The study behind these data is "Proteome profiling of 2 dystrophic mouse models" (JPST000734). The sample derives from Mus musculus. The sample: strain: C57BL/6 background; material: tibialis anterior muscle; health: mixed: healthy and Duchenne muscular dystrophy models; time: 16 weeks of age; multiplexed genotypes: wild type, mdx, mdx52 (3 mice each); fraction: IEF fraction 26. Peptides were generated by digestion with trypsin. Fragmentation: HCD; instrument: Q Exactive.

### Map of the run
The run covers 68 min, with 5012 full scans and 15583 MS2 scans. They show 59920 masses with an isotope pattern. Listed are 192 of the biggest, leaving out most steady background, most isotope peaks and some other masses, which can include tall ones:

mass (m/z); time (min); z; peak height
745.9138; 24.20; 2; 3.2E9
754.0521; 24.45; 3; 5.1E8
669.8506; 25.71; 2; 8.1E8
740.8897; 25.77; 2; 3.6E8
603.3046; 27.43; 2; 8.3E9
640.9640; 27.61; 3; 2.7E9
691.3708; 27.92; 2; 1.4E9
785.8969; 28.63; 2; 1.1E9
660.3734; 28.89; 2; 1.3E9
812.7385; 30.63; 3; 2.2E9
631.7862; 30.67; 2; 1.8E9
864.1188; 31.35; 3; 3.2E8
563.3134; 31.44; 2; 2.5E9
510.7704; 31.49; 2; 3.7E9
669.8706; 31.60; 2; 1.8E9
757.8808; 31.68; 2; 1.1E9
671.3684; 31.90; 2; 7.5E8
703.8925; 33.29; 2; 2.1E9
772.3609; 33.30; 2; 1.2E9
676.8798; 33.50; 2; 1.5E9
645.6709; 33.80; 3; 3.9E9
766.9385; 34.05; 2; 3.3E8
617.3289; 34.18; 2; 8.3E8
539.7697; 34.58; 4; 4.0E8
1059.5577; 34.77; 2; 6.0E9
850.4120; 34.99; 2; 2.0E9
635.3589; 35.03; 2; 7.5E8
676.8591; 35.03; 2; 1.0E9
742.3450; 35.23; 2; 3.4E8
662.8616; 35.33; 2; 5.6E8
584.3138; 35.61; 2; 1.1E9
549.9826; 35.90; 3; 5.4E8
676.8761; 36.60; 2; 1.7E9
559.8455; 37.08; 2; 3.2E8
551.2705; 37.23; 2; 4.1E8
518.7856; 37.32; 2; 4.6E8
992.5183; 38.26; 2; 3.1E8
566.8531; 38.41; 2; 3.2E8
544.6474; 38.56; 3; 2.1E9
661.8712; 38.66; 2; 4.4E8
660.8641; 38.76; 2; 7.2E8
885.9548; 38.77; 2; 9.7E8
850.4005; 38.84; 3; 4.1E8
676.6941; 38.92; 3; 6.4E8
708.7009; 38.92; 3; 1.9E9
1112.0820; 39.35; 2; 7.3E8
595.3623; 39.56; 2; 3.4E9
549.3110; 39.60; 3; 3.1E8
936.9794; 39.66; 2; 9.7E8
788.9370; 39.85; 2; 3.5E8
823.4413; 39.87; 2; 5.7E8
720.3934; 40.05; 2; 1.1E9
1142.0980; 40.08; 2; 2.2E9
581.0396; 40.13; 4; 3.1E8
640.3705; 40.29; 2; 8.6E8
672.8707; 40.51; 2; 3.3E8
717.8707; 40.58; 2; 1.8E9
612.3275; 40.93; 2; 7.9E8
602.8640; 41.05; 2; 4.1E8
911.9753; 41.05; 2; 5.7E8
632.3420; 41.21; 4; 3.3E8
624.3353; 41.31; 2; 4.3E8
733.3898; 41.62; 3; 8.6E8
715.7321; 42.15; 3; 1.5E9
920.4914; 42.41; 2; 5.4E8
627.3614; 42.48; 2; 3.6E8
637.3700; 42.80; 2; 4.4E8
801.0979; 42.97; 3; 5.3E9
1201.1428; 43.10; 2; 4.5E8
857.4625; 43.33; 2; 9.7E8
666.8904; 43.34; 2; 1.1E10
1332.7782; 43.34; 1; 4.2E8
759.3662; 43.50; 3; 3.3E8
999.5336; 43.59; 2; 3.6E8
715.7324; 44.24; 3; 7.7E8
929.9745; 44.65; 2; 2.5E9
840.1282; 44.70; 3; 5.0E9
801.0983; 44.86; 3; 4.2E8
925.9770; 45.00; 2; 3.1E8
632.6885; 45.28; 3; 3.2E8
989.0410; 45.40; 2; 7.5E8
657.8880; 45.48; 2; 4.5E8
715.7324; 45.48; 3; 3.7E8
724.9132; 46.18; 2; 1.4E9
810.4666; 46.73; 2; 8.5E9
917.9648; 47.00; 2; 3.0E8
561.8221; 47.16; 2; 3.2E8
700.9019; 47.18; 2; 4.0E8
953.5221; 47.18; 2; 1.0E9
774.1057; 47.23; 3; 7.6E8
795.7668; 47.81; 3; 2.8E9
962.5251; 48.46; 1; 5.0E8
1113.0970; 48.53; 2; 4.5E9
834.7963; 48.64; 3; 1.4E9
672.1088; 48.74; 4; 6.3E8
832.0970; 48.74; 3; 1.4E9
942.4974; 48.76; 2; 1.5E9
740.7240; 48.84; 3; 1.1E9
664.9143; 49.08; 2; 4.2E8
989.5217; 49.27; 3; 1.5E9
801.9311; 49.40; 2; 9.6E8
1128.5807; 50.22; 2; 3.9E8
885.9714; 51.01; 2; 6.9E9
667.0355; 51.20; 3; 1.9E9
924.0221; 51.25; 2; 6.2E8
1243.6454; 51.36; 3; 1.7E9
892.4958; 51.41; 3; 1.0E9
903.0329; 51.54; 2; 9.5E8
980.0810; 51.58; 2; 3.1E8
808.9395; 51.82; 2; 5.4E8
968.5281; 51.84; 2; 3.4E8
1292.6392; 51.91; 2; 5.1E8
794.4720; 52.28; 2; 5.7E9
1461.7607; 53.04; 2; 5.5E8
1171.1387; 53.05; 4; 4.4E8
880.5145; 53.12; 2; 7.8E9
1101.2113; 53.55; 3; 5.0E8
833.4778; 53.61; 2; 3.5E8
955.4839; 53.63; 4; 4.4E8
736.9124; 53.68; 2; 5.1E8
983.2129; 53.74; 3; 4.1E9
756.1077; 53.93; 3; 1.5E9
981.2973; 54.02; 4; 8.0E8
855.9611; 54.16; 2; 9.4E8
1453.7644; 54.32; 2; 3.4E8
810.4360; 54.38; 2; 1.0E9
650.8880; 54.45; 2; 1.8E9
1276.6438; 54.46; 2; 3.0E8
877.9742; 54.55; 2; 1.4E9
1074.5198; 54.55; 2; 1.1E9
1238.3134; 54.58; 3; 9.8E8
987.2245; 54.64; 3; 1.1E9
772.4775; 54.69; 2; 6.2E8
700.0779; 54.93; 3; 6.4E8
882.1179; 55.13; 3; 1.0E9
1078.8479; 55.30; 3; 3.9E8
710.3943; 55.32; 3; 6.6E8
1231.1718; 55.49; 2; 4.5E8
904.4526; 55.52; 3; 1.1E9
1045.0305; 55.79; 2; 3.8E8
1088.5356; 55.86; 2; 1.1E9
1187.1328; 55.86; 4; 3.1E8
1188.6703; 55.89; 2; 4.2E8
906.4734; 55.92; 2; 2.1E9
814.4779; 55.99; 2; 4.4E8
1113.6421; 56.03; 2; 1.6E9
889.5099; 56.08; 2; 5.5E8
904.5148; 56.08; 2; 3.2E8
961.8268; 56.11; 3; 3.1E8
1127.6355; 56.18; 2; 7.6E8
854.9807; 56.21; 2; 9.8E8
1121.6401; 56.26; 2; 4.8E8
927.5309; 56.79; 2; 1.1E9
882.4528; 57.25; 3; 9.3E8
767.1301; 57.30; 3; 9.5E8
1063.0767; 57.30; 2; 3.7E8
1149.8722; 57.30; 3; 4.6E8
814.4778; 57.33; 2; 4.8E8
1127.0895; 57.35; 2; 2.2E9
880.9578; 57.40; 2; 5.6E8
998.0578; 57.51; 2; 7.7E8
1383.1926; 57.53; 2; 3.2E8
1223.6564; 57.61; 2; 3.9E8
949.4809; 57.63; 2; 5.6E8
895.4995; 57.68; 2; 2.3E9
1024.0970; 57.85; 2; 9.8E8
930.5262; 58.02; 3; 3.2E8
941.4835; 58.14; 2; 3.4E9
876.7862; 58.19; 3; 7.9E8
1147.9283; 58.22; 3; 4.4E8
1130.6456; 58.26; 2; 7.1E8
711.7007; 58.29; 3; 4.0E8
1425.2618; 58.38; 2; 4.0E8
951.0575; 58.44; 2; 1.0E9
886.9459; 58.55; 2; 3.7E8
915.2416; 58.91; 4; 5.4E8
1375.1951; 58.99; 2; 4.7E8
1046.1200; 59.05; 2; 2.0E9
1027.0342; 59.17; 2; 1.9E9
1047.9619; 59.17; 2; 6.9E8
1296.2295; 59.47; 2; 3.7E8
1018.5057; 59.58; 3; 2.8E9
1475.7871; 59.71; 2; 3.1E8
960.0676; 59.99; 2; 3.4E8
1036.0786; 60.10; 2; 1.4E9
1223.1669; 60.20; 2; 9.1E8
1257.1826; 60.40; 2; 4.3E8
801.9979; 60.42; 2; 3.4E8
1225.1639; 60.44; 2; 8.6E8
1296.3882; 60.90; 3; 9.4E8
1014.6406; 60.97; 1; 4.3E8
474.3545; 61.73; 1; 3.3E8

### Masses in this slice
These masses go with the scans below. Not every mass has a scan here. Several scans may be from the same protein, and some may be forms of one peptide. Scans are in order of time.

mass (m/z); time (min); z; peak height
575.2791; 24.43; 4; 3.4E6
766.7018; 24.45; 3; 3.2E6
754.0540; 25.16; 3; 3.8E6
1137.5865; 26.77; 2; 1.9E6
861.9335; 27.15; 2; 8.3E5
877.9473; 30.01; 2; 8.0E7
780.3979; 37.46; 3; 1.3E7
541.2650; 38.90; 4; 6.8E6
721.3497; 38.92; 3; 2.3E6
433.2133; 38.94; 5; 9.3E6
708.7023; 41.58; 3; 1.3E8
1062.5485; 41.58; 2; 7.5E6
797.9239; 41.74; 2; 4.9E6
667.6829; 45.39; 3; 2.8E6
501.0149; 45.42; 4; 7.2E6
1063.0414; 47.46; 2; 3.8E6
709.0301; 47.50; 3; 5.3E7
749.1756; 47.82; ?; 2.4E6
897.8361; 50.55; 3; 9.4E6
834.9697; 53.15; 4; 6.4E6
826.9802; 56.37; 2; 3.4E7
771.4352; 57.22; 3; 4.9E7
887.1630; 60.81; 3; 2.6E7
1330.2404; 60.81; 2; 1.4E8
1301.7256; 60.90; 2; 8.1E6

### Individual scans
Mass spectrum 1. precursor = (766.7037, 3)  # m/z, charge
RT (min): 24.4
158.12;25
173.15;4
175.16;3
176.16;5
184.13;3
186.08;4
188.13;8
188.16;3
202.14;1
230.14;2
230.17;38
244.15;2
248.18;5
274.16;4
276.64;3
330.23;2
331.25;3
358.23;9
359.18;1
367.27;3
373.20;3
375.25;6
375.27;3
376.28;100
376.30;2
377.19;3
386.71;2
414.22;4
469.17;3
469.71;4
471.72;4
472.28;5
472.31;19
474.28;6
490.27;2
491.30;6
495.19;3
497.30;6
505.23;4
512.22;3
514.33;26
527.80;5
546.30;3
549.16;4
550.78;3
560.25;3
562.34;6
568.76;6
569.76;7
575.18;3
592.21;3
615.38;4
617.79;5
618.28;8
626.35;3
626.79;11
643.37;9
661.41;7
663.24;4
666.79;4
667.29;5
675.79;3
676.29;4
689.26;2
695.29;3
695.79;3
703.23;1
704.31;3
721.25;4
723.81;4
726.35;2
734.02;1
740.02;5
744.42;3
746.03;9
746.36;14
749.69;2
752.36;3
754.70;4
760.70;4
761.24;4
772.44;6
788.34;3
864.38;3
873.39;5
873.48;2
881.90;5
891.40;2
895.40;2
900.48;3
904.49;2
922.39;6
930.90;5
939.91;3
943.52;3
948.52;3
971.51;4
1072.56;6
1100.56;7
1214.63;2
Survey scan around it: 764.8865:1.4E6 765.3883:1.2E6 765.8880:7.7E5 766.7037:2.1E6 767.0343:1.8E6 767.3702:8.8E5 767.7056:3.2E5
Peptide matches:
1. [TMT6plex]-QREEQAEPDGTEVADK[TMT6plex] and a calcium ion in place of two protons (+37.947 Da), position not fixed by the fragments | fairly high
Source protein: Myosin-4 (Myh4, Q5SX39) (or a close relative)
Explained peaks: 230.17: tag ion; 330.23: a1; 358.23: b1; 376.28: y1; 386.71: b4^2+; 474.28: y2-NH3; 491.30: y2; 497.30: b2-NH3; 514.33: b2; 562.34: y3; 569.76: b7^2+; 615.38: a3; 618.28: b8^2+; 626.35: b3-NH3; 643.37: b3; 661.41: y4; 666.79: b9-H2O^2+; 667.29: b9-NH3^2+; 675.79: b9^2+; 676.29: b9^2+ isotope; 695.29: b10-H2O^2+; 695.79: b10-NH3^2+; 704.31: b10^2+; 760.70: p-H2O^3+; 772.44: y5-H2O; 895.40: b14-H2O^2+; 900.48: b5; 943.52: a6; 948.52: y7; 971.51: b6

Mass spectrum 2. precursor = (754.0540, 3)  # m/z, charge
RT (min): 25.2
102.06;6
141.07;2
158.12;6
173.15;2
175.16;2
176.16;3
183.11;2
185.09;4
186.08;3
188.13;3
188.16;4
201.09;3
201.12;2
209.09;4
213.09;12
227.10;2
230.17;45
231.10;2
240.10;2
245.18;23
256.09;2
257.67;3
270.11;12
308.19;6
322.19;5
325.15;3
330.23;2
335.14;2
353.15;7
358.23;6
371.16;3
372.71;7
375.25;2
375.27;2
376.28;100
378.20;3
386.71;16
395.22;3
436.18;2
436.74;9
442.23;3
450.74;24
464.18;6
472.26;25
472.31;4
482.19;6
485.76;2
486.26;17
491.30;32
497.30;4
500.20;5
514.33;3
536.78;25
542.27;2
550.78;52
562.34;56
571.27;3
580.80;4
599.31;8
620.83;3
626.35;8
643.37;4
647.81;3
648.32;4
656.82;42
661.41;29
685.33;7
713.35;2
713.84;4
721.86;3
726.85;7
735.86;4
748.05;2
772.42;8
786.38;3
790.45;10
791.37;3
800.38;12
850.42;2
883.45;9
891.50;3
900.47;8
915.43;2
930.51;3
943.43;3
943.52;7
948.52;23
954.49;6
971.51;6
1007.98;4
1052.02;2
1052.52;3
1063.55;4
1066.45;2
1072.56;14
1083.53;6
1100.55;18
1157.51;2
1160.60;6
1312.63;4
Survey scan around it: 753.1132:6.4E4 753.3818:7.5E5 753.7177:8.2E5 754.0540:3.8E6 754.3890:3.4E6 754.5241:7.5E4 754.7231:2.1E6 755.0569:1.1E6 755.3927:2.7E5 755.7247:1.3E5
Against scan 1, this peptide measures about 37.95 Da lighter. Shared peaks include scan 1's b4^2+, b5, b6, y1, y2, y3, y4 and y7. Moved by the same mass, divided by the ion's charge: that scan's b7^2+ to 550.78, b8^2+ to 599.31, b9^2+ to 656.82, b10^2+ to 685.33.
Peptide matches:
1. [TMT6plex]-QREEQAEPDGTEVADK[TMT6plex] | high
Source protein: Myosin-4 (Myh4, Q5SX39) (or a close relative)
Explained peaks: 102.06: E immonium; 185.09: int. PD-CO; 201.09: int. AE; 209.09: int. EP-H2O; 213.09: int. PD; 227.10: int. EP; 230.17: tag ion; 231.10: int. TE; 257.67: b2^2+; 270.11: int. PDG; 322.19: b3^2+; 330.23: a1; 358.23: b1; 371.16: int. PDGT; 376.28: y1; 378.20: b4-NH3^2+; 386.71: b4^2+; 442.23: b5-NH3^2+; 450.74: b5^2+; 486.26: b6^2+; 491.30: y2; 497.30: b2-NH3; 500.20: int. PDGTE; 514.33: b2; 542.27: b7-NH3^2+; 550.78: b7^2+; 562.34: y3; 580.80: y9^2+; 599.31: b8^2+; 626.35: b3-NH3; 643.37: b3; 647.81: b9-H2O^2+; 648.32: b9-H2O^2+ isotope; 656.82: b9^2+; 661.41: y4; 685.33: b10^2+; 726.85: b11-H2O^2+; 735.86: b11^2+; 748.05: p-H2O^3+; 790.45: y5; 791.37: b12-H2O^2+; 800.38: b12^2+; 883.45: b5-NH3; 891.50: y6; 900.47: b5; 930.51: y7-H2O; 943.52: a6; 948.52: y7; 954.49: b6-NH3; 971.51: b6; 1063.55: y8; 1072.56: a7; 1083.53: b7-NH3; 1100.55: b7; 1160.60: y9; 1312.63: b9

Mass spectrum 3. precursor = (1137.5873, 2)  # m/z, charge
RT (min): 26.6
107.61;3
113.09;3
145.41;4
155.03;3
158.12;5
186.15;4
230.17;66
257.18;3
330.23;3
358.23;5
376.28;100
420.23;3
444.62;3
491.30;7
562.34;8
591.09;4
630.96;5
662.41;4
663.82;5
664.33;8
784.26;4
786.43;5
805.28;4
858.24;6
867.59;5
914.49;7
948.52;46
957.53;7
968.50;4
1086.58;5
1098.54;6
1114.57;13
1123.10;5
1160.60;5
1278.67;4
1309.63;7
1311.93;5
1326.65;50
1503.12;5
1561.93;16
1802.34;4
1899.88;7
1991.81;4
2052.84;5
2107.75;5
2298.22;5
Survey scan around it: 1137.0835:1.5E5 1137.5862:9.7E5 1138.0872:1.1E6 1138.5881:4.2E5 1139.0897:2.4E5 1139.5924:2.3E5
Peptide matches:
1. [TMT6plex]-QREE[Methyl]QAEPDGTEVADK[TMT6plex] | low
2. [TMT6plex]-QRE[Methyl]EQAEPDGTEVADK[TMT6plex] | low
Source protein: Myosin-4 (Myh4, Q5SX39) (or a close relative)
Explained peaks, assuming the first: 230.17: tag ion; 330.23: a1; 358.23: b1; 376.28: y1; 491.30: y2; 562.34: y3; 663.82: b9^2+; 664.33: b9^2+ isotope; 786.43: b4; 914.49: b5; 948.52: y7; 968.50: b6-NH3; 1086.58: a7; 1114.57: b7; 1160.60: y9; 1309.63: b9-NH3; 1326.65: b9

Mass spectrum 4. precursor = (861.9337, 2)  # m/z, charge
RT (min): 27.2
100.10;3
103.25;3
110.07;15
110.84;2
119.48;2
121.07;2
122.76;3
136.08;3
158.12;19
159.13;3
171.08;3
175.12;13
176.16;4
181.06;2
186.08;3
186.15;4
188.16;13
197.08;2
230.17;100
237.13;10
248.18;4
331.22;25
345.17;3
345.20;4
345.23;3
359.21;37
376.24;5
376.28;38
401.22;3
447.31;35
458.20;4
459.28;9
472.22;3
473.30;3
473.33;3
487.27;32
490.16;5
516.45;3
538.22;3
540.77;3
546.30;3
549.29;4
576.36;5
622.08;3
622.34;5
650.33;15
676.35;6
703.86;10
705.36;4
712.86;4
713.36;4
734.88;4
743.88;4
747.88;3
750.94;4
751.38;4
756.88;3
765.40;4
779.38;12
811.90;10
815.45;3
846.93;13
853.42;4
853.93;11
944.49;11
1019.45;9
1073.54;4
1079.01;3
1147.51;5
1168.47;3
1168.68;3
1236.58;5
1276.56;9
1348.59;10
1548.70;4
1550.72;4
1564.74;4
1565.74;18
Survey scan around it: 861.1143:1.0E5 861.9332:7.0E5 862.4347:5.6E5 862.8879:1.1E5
Peptide matches:
1. [TMT6plex]-EQYEEE[Dehydrated]QEAK[TMT6plex] | low
2. [TMT6plex]-EQYEE[Dehydrated]EQEAK[TMT6plex] | very low
Source protein: Myosin-4 (Myh4, Q5SX39) (or a close relative)
Explained peaks, assuming the first: 136.08: Y immonium; 230.17: tag ion; 331.22: a1; 359.21: b1; 376.28: y1; 447.31: y2; 459.28: a2; 487.27: b2; 576.36: y3; 622.34: a3; 650.33: b3; 751.38: a4; 779.38: b4; 815.45: y5; 853.42: p-NH3^2+; 944.49: y6; 1019.45: b6; 1073.54: y7; 1147.51: b7; 1236.58: y8; 1276.56: b8

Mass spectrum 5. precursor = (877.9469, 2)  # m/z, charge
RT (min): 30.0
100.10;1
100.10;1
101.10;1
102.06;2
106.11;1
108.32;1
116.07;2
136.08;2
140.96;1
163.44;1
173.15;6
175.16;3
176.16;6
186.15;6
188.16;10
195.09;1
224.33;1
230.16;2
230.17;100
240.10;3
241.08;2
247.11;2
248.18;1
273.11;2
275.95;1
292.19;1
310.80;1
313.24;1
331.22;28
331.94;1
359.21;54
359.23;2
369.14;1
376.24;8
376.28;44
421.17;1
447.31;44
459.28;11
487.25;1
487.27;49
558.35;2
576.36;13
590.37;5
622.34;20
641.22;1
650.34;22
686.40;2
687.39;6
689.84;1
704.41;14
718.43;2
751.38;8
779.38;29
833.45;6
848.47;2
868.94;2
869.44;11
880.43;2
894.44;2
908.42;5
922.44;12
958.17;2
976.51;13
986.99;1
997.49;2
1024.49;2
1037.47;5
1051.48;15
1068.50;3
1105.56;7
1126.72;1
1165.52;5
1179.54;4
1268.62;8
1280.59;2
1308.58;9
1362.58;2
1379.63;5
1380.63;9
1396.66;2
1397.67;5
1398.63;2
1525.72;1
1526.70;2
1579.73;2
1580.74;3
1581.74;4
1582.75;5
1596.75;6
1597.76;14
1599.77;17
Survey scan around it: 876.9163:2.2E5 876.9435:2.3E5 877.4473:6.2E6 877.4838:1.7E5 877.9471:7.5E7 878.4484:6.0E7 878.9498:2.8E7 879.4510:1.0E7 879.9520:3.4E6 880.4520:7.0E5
Peptide matches:
1. [TMT6plex]-EQYEE[Methyl]EQEAK[TMT6plex] | fairly high
Source protein: Myosin-4 (Myh4, Q5SX39) (or a close relative)
Explained peaks: 102.06: E immonium; 136.08: Y immonium; 230.17: tag ion; 273.11: int. EE[Methyl]; 331.22: a1; 359.21: b1; 376.28: y1; 421.17: int. QYE; 447.31: y2; 459.28: a2; 487.27: b2; 558.35: y3-H2O; 576.36: y3; 622.34: a3; 650.34: b3; 686.40: y4-H2O; 687.39: y4-NH3; 689.84: y9-H2O^2+; 704.41: y4; 751.38: a4; 779.38: b4; 833.45: y5; 868.94: p-H2O^2+; 869.44: p-NH3^2+; 894.44: a5; 922.44: b5; 976.51: y6; 1051.48: b6; 1105.56: y7; 1179.54: b7; 1268.62: y8; 1280.59: a8; 1308.58: b8; 1362.58: b9-NH3; 1379.63: b9

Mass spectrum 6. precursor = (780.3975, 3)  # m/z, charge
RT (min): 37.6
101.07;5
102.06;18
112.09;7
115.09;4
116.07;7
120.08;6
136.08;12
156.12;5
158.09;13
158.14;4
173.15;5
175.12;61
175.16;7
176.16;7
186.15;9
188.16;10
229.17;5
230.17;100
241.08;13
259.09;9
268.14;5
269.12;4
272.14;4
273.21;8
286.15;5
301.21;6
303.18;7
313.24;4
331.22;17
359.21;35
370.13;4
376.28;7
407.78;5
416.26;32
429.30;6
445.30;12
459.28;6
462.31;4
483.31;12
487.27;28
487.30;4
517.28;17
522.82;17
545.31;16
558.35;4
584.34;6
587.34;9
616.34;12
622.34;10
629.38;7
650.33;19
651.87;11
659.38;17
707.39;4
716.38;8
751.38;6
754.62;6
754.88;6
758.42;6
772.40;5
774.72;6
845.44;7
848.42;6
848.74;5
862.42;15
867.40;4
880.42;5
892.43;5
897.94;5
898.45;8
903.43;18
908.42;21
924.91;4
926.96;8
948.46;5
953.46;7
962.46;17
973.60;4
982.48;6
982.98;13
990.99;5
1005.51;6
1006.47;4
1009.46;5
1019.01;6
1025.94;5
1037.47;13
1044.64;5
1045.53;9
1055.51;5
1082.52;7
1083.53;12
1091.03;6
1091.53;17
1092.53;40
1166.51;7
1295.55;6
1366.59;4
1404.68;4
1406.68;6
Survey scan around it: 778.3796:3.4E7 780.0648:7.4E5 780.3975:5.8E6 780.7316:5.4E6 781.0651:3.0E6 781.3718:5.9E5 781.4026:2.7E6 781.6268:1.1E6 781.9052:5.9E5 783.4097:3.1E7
Against scan 5, this peptide measures about 584.29 Da heavier. Shared peaks include scan 5's b1, b2 and b3.
Peptide matches:
1. [TMT6plex]-EQYEEEQ[Deamidated]EAK[TMT6plex]AELQR | high
Source protein: Myosin-4 (Myh4, Q5SX39) (or a close relative)
Explained peaks: 101.07: Q immonium; 102.06: E immonium; 112.09: R-NH3 immonium; 136.08: Y immonium; 158.09: y1-NH3; 175.12: y1; 230.17: tag ion; 241.08: int. EE-H2O; 259.09: int. EE; 286.15: y2-NH3; 303.18: y2; 331.22: a1; 359.21: b1; 416.26: y3; 429.30: int. AK[TMT6plex]; 459.28: a2; 487.27: b2; 487.30: y6^2+; 522.82: y7^2+; 545.31: y4; 558.35: int. EAK[TMT6plex]; 587.34: y8^2+; 616.34: y5; 622.34: a3; 629.38: int. EAK[TMT6plex]A; 650.33: b3; 651.87: y9^2+; 707.39: y10-H2O^2+; 716.38: y10^2+; 772.40: y11-NH3^2+; 774.72: p-NH3^3+; 862.42: b10^2+; 880.42: a5; 897.94: b11^2+; 898.45: b11^2+ isotope; 908.42: b5; 926.96: y13^2+; 953.46: b12-H2O^2+; 962.46: b12^2+; 973.60: y6; 982.48: y14-NH3^2+; 982.98: y14-NH3^2+ isotope; 990.99: y14^2+; 1009.46: a6; 1019.01: b13^2+; 1037.47: b6; 1044.64: y7; 1166.51: b7; 1295.55: b8; 1366.59: b9

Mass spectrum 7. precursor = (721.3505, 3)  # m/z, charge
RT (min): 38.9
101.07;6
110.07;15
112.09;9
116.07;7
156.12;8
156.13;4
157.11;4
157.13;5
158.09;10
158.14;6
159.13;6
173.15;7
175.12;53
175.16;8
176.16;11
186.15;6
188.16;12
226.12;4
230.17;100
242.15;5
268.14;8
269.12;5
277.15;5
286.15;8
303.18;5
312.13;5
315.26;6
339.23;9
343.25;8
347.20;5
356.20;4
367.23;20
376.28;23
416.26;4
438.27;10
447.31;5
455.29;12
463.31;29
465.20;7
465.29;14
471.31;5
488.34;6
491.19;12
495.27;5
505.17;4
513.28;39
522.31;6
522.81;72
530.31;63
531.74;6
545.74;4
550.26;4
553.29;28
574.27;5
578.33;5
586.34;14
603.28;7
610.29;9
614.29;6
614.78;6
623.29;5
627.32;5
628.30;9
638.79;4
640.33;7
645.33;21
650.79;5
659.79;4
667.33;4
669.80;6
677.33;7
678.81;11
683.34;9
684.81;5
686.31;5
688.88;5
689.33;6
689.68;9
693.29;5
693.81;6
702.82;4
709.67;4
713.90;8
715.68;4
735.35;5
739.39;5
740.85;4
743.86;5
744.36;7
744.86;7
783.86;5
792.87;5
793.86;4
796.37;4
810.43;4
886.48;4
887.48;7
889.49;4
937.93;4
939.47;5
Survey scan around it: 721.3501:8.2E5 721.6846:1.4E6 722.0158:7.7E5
Peptide matches:
1. [TMT6plex]-HADSVAELGEQIDNLQR + a potassium ion in place of a proton (+37.956 Da) (site open) | fairly high
Source protein: Myosin-4 (Myh4, Q5SX39) (or a close relative)
Explained peaks: 101.07: Q immonium; 110.07: H immonium; 112.09: R-NH3 immonium; 157.11: y1-H2O; 158.09: y1-NH3; 175.12: y1; 230.17: tag ion; 277.15: b3^2+; 286.15: y2-NH3; 303.18: y2; 339.23: a1; 367.23: b1; 416.26: y3; 438.27: b2; 513.28: y4-NH3; 530.31: y4; 553.29: b3; 603.28: y10-H2O^2+; 627.32: y5-H2O; 628.30: y5-NH3; 638.79: b10^2+; 640.33: b4; 645.33: y5; 702.82: b11^2+; 715.68: p-NH3^3+; 739.39: b5; 810.43: b6; 886.48: y7; 939.47: b7

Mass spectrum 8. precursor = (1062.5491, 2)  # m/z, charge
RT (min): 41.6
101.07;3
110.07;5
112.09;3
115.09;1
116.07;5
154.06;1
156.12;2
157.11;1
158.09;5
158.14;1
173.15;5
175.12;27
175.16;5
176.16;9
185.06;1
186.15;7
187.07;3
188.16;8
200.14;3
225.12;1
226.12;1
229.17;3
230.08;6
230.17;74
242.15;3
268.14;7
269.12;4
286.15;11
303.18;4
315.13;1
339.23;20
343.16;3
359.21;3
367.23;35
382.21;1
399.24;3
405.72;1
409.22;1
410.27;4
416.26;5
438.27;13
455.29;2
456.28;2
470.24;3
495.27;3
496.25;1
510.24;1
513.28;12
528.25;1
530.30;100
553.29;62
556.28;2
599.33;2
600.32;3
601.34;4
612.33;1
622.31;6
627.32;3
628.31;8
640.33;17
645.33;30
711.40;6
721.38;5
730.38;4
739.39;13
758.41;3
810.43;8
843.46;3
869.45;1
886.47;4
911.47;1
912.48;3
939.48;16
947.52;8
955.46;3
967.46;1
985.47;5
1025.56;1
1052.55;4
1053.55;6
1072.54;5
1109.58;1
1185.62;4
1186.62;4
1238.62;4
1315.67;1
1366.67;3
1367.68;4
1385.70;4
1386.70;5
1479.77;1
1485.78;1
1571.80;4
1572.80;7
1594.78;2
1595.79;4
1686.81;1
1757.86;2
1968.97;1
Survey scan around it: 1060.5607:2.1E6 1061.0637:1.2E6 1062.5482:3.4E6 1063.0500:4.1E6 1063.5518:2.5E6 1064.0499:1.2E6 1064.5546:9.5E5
Against scan 7, the neutral mass is about 37.95 Da lighter. Shared peaks include that scan's b6, b7, y1, y2, y3, y4, y5 and y7.
Peptide matches:
1. [TMT6plex]-HADSVAELGEQIDNLQR | high
Source protein: Myosin-4 (Myh4, Q5SX39) (or a close relative)
Explained peaks: 101.07: Q immonium; 110.07: H immonium; 112.09: R-NH3 immonium; 157.11: y1-H2O; 158.09: y1-NH3; 175.12: y1; 187.07: int. AD; 230.08: int. DN; 230.17: tag ion; 242.15: int. QI; 286.15: y2-NH3; 303.18: y2; 315.13: int. GEQ; 339.23: a1; 343.16: int. IDN; 367.23: b1; 399.24: y3-NH3; 410.27: a2; 416.26: y3; 438.27: b2; 513.28: y4-NH3; 530.30: y4; 553.29: b3; 612.33: a4; 622.31: b4-H2O; 627.32: y5-H2O; 628.31: y5-NH3; 640.33: b4; 645.33: y5; 711.40: a5; 721.38: b5-H2O; 739.39: b5; 758.41: y6; 810.43: b6; 869.45: y7-NH3; 886.47: y7; 911.47: a7; 939.48: b7; 1052.55: b8; 1072.54: y9; 1109.58: b9; 1185.62: y10; 1186.62: y10 isotope; 1238.62: b10; 1366.67: b11; 1367.68: b11 isotope; 1385.70: y12; 1386.70: y12 isotope; 1479.77: b12; 1571.80: y14; 1572.80: y14 isotope; 1594.78: b13; 1595.79: b13 isotope; 1757.86: y16

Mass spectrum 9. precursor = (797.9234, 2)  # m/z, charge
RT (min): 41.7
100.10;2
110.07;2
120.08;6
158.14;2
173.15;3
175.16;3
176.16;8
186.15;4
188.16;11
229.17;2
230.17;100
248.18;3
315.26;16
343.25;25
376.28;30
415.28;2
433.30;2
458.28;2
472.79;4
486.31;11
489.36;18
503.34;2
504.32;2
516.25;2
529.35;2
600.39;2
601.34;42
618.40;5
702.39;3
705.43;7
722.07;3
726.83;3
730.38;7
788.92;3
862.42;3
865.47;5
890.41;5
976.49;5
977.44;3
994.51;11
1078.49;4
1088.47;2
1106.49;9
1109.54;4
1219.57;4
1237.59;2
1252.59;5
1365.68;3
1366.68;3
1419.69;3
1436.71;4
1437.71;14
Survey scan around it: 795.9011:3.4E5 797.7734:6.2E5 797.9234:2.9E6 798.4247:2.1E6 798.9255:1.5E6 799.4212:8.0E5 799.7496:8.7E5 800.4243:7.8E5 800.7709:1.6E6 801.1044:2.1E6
Peptide matches:
1. [TMT6plex]-LE[Methyl]DEC[Carbamidomethyl]SELK[TMT6plex] | fairly high
Source protein: Myosin-4 (Myh4, Q5SX39) (or a close relative)
Explained peaks: 230.17: tag ion; 315.26: a1; 343.25: b1; 376.28: y1; 486.31: b2; 489.36: y2; 600.39: y3-H2O; 601.34: b3; 618.40: y3; 702.39: a4; 705.43: y4; 730.38: b4; 788.92: p-H2O^2+; 862.42: a5; 865.47: y5; 890.41: b5; 976.49: y6-H2O; 977.44: b6; 994.51: y6; 1078.49: a7; 1088.47: b7-H2O; 1106.49: b7; 1109.54: y7; 1219.57: b8; 1252.59: y8

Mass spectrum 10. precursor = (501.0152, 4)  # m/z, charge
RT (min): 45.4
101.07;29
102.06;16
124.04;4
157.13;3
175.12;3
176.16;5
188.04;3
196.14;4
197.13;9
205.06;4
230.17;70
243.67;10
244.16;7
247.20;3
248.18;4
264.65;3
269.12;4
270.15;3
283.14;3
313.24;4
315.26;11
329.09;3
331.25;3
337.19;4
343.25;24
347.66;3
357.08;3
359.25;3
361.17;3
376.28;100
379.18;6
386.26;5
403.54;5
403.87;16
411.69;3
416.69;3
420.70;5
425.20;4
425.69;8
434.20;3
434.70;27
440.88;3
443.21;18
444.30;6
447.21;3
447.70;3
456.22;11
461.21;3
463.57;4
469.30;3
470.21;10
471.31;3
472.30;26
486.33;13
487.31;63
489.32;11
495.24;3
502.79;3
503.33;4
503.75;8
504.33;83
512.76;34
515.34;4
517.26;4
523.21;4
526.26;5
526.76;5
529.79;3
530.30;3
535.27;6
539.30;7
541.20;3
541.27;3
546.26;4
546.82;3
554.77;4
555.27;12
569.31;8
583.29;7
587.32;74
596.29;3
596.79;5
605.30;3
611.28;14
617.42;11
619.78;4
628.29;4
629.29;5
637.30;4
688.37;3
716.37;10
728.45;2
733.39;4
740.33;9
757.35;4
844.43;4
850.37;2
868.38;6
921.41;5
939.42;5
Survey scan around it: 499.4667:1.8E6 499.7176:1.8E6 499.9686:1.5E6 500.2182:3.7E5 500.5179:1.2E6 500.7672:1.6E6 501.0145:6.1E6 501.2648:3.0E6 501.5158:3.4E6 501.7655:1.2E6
Peptide matches:
1. [TMT6plex]-IEDEQALGM[Oxidation]QLQK[TMT6plex] + an aluminium ion in place of three protons (+23.958 Da) (site open) | fairly high
Source protein: Myosin-4 (Myh4, Q5SX39) (or a close relative)
Explained peaks: 101.07: Q immonium; 102.06: E immonium; 205.06: int. GM[Oxidation]; 230.17: tag ion; 244.16: y2-NH3^2+; 315.26: a1; 343.25: b1; 359.25: y1-NH3; 376.28: y1; 444.30: a2; 472.30: b2; 486.33: y2-H2O; 487.31: y2-NH3; 504.33: y2; 569.31: b3-H2O; 587.32: b3; 617.42: y3; 728.45: y4-NH3; 740.33: b4; 850.37: b5-H2O; 868.38: b5; 921.41: b6-H2O; 939.42: b6

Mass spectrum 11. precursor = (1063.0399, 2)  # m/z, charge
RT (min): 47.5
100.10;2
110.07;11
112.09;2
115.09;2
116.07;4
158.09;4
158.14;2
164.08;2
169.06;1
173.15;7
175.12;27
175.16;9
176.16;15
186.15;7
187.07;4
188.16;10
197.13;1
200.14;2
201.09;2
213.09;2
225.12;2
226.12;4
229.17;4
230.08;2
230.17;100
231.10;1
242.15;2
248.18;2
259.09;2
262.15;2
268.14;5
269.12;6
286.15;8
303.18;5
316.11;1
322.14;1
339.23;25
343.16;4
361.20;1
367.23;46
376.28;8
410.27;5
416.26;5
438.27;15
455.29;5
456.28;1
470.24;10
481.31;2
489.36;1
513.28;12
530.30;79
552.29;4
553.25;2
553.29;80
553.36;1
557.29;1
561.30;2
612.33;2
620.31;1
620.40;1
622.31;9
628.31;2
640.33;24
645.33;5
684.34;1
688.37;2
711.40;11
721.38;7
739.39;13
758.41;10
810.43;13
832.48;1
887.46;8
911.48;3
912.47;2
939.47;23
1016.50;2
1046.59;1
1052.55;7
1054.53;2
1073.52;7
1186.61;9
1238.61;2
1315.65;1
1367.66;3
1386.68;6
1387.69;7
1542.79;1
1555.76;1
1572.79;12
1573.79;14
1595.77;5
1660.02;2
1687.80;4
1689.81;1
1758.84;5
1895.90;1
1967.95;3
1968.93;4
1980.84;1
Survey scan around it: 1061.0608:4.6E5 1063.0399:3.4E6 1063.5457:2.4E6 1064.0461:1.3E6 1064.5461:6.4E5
Against scan 8, this peptide measures about 0.98 Da heavier. Recurring here: that scan's b8, b10, y1, y2, y3, y4, y5 and y6. Moved by the same mass: scan 8's b11 to 1367.66, b13 to 1595.77, y7 to 887.46, y9 to 1073.52, y10 to 1186.61.
Peptide matches:
1. [TMT6plex]-HADSVAELGEQ[Deamidated]IDNLQR | high
Source protein: Myosin-4 (Myh4, Q5SX39) (or a close relative)
Explained peaks: 110.07: H immonium; 112.09: R-NH3 immonium; 158.09: y1-NH3; 175.12: y1; 187.07: int. AD; 201.09: int. AE; 230.08: int. DN; 230.17: tag ion; 231.10: int. EQ[Deamidated]-CO; 242.15: int. LQ; 259.09: int. EQ[Deamidated]; 286.15: y2-NH3; 303.18: y2; 316.11: int. GEQ[Deamidated]; 339.23: a1; 343.16: int. IDN; 367.23: b1; 410.27: a2; 416.26: y3; 438.27: b2; 513.28: y4-NH3; 530.30: y4; 553.29: b3; 612.33: a4; 622.31: b4-H2O; 628.31: y5-NH3; 640.33: b4; 645.33: y5; 684.34: b11^2+; 711.40: a5; 721.38: b5-H2O; 739.39: b5; 758.41: y6; 810.43: b6; 887.46: y7; 911.48: a7; 939.47: b7; 1016.50: y8; 1052.55: b8; 1054.53: p-NH3^2+; 1073.52: y9; 1186.61: y10; 1238.61: b10; 1315.65: y11; 1367.66: b11; 1386.68: y12; 1387.69: y12 isotope; 1555.76: y14-NH3; 1572.79: y14; 1573.79: y14 isotope; 1595.77: b13; 1758.84: y16

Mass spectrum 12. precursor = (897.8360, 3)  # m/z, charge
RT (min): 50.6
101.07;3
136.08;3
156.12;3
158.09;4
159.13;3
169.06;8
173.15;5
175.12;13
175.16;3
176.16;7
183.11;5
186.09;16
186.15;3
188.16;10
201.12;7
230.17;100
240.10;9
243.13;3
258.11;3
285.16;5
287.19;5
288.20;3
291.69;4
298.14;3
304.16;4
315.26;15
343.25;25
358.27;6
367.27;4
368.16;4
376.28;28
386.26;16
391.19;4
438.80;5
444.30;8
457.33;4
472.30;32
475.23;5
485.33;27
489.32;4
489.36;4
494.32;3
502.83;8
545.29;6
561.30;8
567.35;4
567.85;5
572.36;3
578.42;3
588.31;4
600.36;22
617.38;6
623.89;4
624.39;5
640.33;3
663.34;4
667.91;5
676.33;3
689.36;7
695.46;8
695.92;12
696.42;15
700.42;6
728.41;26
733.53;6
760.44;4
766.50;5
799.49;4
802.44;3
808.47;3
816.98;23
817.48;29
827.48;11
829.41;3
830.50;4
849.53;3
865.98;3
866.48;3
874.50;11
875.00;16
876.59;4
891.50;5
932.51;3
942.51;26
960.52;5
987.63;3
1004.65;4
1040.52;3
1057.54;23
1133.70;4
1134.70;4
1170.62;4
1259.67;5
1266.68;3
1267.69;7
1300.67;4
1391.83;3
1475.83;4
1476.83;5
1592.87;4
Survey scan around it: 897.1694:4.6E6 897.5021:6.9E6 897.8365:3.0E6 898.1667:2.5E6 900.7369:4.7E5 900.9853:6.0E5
Peptide matches:
1. [TMT6plex]-LEQQTDDLEGSLEQE[Methyl]K[TMT6plex]K[TMT6plex] | fairly high
Source protein: a variant or close relative of Myosin-4 (Myh4, Q5SX39)
Explained peaks: 101.07: Q immonium; 230.17: tag ion; 315.26: a1; 343.25: b1; 358.27: y1-H2O; 367.27: y2^2+; 376.28: y1; 438.80: y3^2+; 444.30: a2; 472.30: b2; 494.32: y4-NH3^2+; 502.83: y4^2+; 567.35: y5^2+; 567.85: y5^2+ isotope; 572.36: a3; 600.36: b3; 623.89: y6^2+; 624.39: y6^2+ isotope; 695.92: y8^2+; 696.42: y8^2+ isotope; 700.42: a4; 728.41: b4; 733.53: y2; 760.44: y9^2+; 808.47: y10-NH3^2+; 816.98: y10^2+; 817.48: y10^2+ isotope; 865.98: y11-NH3^2+; 866.48: y11-NH3^2+ isotope; 874.50: y11^2+; 875.00: y11^2+ isotope; 876.59: y3; 987.63: y4-NH3; 1004.65: y4; 1133.70: y5; 1134.70: y5 isotope

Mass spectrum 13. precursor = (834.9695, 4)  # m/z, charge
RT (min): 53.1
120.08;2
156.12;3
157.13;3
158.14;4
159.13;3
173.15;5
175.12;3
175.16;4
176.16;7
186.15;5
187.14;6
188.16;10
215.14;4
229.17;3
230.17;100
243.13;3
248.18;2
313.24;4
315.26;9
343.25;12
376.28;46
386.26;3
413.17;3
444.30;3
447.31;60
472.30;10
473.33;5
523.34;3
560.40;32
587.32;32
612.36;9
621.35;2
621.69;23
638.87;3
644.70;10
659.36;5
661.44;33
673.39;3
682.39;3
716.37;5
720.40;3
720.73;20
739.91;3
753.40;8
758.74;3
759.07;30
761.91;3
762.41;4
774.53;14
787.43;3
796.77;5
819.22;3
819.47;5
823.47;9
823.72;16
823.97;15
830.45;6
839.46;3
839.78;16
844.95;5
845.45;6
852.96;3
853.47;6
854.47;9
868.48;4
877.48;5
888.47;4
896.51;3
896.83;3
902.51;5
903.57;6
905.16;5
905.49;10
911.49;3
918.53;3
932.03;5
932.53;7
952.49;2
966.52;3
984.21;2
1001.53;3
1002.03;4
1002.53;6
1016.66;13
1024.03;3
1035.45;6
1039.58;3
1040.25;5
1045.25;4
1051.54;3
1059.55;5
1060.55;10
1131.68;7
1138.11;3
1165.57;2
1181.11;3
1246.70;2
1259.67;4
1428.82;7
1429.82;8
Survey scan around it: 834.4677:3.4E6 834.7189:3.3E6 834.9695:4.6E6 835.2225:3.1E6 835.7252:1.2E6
Peptide matches:
1. [TMT6plex]-LEDECSELK[TMT6plex]K[TMT6plex]DIDDLELTLAK[TMT6plex] | high
Source protein: Myosin-4 (Myh4, Q5SX39) (or a close relative)
Explained peaks: 230.17: tag ion; 315.26: a1; 343.25: b1; 376.28: y1; 444.30: a2; 447.31: y2; 472.30: b2; 560.40: y3; 587.32: b3; 621.69: b10^3+; 661.44: y4; 716.37: b4; 753.40: b9^2+; 774.53: y5; 903.57: y6; 932.03: b10^2+; 932.53: b10^2+ isotope; 1016.66: y7; 1035.45: b7; 1131.68: y8; 1246.70: y9

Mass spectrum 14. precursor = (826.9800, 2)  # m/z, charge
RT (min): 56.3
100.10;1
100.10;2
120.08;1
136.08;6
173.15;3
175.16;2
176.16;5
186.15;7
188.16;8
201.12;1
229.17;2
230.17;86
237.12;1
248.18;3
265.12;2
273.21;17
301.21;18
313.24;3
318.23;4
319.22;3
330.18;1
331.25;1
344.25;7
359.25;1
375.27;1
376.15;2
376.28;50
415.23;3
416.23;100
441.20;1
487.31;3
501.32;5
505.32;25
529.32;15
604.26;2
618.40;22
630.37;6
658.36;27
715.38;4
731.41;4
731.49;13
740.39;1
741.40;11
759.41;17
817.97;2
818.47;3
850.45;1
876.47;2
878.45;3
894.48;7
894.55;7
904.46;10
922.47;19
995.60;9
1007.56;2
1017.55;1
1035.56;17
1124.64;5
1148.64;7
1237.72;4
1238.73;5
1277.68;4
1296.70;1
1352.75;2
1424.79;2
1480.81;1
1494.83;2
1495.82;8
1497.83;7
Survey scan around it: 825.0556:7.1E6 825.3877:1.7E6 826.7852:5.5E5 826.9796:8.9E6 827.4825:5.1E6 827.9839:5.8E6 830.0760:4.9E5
Peptide matches:
1. [TMT6plex]-ADIETYLLEK[TMT6plex] | high
Source protein: Myosin-4 (Myh4, Q5SX39) (or a close relative)
Explained peaks: 136.08: Y immonium; 230.17: tag ion; 237.12: int. TY-CO; 265.12: int. TY; 273.21: a1; 301.21: b1; 359.25: y1-NH3; 376.28: y1; 416.23: b2; 487.31: y2-H2O; 501.32: a3; 505.32: y2; 529.32: b3; 618.40: y3; 630.37: a4; 658.36: b4; 731.41: a5; 731.49: y4; 741.40: b5-H2O; 759.41: b5; 817.97: p-H2O^2+; 818.47: p-H2O^2+ isotope; 894.48: a6; 894.55: y5; 904.46: b6-H2O; 922.47: b6; 995.60: y6; 1007.56: a7; 1017.55: b7-H2O; 1035.56: b7; 1124.64: y7; 1148.64: b8; 1237.72: y8; 1238.73: y8 isotope; 1277.68: b9; 1352.75: y9

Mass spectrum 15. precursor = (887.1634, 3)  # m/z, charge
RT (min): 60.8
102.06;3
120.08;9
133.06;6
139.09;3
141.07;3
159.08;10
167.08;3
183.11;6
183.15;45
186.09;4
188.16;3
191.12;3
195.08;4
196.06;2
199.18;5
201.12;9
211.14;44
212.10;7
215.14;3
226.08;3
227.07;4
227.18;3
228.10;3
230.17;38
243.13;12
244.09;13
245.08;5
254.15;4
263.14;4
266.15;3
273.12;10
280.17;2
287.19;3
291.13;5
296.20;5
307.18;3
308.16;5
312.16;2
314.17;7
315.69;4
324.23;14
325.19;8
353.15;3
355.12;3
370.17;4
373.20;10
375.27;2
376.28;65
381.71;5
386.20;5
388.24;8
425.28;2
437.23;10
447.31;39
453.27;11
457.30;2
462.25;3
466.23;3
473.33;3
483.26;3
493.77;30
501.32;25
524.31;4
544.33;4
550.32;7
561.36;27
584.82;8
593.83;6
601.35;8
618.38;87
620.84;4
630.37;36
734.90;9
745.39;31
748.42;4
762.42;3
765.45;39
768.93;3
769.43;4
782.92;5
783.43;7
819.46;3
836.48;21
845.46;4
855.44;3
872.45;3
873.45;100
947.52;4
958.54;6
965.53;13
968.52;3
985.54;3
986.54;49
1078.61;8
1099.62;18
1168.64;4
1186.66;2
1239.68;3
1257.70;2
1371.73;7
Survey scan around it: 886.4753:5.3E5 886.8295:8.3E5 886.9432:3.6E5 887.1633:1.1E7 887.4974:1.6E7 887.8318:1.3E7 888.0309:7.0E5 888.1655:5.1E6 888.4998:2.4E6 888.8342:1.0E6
Peptide matches:
1. [TMT6plex]-GTLEDQIISANPLLEAFGNAK[TMT6plex] | high
Source protein: Myosin-4 (Myh4, Q5SX39) (or a close relative)
Explained peaks: 102.06: E immonium; 120.08: F immonium; 141.07: int. SA-H2O; 159.08: int. SA; 183.11: int. IS-H2O; 183.15: int. PL-CO; 186.09: int. AN; 199.18: int. II-CO; 201.12: int. IS; 211.14: int. PL; 212.10: int. NP; 215.14: int. TL; 227.07: int. ED-H2O; 227.18: int. II; 230.17: tag ion; 243.13: int. LE; 244.09: int. DQ; 245.08: int. ED; 273.12: int. SAN; 287.19: b1; 314.17: int. LEA; 324.23: int. PLL; 325.19: int. NPL; 370.17: int. SANP; 376.28: y1; 386.20: int. ISAN; 388.24: b2; 447.31: y2; 453.27: int. PLLE; 473.33: a3; 501.32: b3; 524.31: int. PLLEA; 544.33: y3-NH3; 561.36: y3; 601.35: y4-NH3; 618.38: y4; 630.37: b4; 745.39: b5; 748.42: y5-NH3; 765.45: y5; 819.46: y6-NH3; 836.48: y6; 845.46: a6; 855.44: b6-H2O; 873.45: b6; 947.52: y7-H2O; 958.54: a7; 965.53: y7; 968.52: b7-H2O; 986.54: b7; 1078.61: y8; 1099.62: b8; 1168.64: b9-H2O; 1186.66: b9; 1239.68: b10-H2O; 1257.70: b10; 1371.73: b11

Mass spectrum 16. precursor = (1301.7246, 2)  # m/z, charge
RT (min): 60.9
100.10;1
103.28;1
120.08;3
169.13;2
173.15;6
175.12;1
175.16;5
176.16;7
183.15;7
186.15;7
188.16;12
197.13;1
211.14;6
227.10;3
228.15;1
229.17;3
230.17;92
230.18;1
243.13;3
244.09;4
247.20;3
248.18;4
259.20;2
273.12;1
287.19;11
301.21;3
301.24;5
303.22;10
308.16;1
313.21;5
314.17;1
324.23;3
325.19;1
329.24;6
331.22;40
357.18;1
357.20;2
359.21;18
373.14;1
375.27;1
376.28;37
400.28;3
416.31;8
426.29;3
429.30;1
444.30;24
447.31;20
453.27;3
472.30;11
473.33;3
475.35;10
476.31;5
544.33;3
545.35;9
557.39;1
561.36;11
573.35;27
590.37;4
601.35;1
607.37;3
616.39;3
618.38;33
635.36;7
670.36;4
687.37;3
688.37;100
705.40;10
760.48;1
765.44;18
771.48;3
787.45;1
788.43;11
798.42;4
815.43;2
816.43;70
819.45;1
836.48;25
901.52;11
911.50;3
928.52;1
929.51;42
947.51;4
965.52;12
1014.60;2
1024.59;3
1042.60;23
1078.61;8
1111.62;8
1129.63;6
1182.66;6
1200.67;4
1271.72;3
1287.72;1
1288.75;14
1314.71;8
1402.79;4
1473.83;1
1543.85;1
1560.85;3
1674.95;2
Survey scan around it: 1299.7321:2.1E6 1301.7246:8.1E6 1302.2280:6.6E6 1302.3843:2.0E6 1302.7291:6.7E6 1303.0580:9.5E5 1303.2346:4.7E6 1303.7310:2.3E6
Against scan 15, this peptide measures about 57.03 Da lighter. The peaks in common include that scan's y1, y2, y3, y4, y5, y6, y7 and y8. Moved by the same mass: that scan's b4 to 573.35 (b3 here), b5 to 688.37 (b4 here), b6 to 816.43 (b5 here), b7 to 929.51 (b6 here), b8 to 1042.60 (b7 here).
Peptide matches:
1. [TMT6plex]-TLEDQIISANPLLEAFGNAK[TMT6plex] | high
Source protein: Myosin-4 (Myh4, Q5SX39) (or a close relative)
Explained peaks: 120.08: F immonium; 183.15: int. PL-CO; 211.14: int. PL; 230.17: tag ion; 243.13: int. LE; 244.09: int. DQ; 273.12: int. SAN; 303.22: a1; 314.17: int. LEA; 324.23: int. PLL; 325.19: int. NPL; 331.22: b1; 357.18: int. DQI; 373.14: int. EDQ; 376.28: y1; 416.31: a2; 426.29: b2-H2O; 429.30: y2-H2O; 444.30: b2; 447.31: y2; 453.27: int. PLLE; 544.33: y3-NH3; 545.35: a3; 561.36: y3; 573.35: b3; 601.35: y4-NH3; 618.38: y4; 670.36: b4-H2O; 688.37: b4; 765.44: y5; 788.43: a5; 798.42: b5-H2O; 816.43: b5; 819.45: y6-NH3; 836.48: y6; 901.52: a6; 911.50: b6-H2O; 929.51: b6; 947.51: y7-H2O; 965.52: y7; 1024.59: b7-H2O; 1042.60: b7; 1078.61: y8; 1111.62: b8-H2O; 1129.63: b8; 1182.66: b9-H2O; 1200.67: b9; 1271.72: y10-NH3; 1288.75: y10; 1314.71: b10; 1402.79: y11; 1473.83: y12; 1543.85: y13-NH3; 1560.85: y13

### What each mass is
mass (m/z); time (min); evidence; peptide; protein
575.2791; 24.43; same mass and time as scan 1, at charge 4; [TMT6plex]-QREEQAEPDGTEVADK[TMT6plex] plus a calcium ion in place of two protons (+37.947 Da), site not determined; Myh4 (or a close relative)
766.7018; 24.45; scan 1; [TMT6plex]-QREEQAEPDGTEVADK[TMT6plex] and a calcium ion in place of two protons (+37.947 Da), position not fixed by the fragments; Myh4 (or a close relative)
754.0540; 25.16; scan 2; [TMT6plex]-QREEQAEPDGTEVADK[TMT6plex]; Myh4 (or a close relative)
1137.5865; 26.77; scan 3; [TMT6plex]-QREE[Methyl]QAEPDGTEVADK[TMT6plex] (site uncertain); Myh4 (or a close relative)
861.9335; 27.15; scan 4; [TMT6plex]-EQYEEE[Dehydrated]QEAK[TMT6plex] (site uncertain); Myh4 (or a close relative)
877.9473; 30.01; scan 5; [TMT6plex]-EQYEE[Methyl]EQEAK[TMT6plex]; Myh4 (or a close relative)
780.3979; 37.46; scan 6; [TMT6plex]-EQYEEEQ[Deamidated]EAK[TMT6plex]AELQR; Myh4 (or a close relative)
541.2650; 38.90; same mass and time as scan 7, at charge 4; [TMT6plex]-HADSVAELGEQIDNLQR, carrying a potassium ion in place of a proton (+37.956 Da) at an undetermined site; Myh4 (or a close relative)
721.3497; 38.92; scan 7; [TMT6plex]-HADSVAELGEQIDNLQR with a potassium ion in place of a proton (+37.956 Da) (unlocalised); Myh4 (or a close relative)
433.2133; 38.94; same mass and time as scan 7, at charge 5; [TMT6plex]-HADSVAELGEQIDNLQR and a potassium ion in place of a proton (+37.956 Da), position not fixed by the fragments; Myh4 (or a close relative)
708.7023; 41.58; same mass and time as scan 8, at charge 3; [TMT6plex]-HADSVAELGEQIDNLQR; Myh4 (or a close relative)
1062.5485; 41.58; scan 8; [TMT6plex]-HADSVAELGEQIDNLQR; Myh4 (or a close relative)
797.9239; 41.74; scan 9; [TMT6plex]-LE[Methyl]DEC[Carbamidomethyl]SELK[TMT6plex]; Myh4 (or a close relative)
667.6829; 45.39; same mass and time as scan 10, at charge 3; [TMT6plex]-IEDEQALGM[Oxidation]QLQK[TMT6plex] and an aluminium ion in place of three protons (+23.958 Da), position not fixed by the fragments; Myh4 (or a close relative)
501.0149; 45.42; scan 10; [TMT6plex]-IEDEQALGM[Oxidation]QLQK[TMT6plex] + an aluminium ion in place of three protons (+23.958 Da) (site open); Myh4 (or a close relative)
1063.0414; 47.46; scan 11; [TMT6plex]-HADSVAELGEQ[Deamidated]IDNLQR; Myh4 (or a close relative)
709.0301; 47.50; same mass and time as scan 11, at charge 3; [TMT6plex]-HADSVAELGEQ[Deamidated]IDNLQR; Myh4 (or a close relative)
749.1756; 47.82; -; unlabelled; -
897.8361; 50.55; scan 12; [TMT6plex]-LEQQTDDLEGSLEQE[Methyl]K[TMT6plex]K[TMT6plex]; a variant or close relative of Myh4
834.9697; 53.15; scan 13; [TMT6plex]-LEDECSELK[TMT6plex]K[TMT6plex]DIDDLELTLAK[TMT6plex]; Myh4 (or a close relative)
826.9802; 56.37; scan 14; [TMT6plex]-ADIETYLLEK[TMT6plex]; Myh4 (or a close relative)
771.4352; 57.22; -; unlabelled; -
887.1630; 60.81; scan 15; [TMT6plex]-GTLEDQIISANPLLEAFGNAK[TMT6plex]; Myh4 (or a close relative)
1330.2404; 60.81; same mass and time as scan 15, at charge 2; [TMT6plex]-GTLEDQIISANPLLEAFGNAK[TMT6plex]; Myh4 (or a close relative)
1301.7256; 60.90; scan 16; [TMT6plex]-TLEDQIISANPLLEAFGNAK[TMT6plex]; Myh4 (or a close relative)

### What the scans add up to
- Scans 1, 2, 3, 4, 5, 6, 7, 8, 9, 10, 11, 12, 13, 14, 15 and 16: 11 peptides of Myosin-4 (Myh4, Q5SX39) or of its close relatives.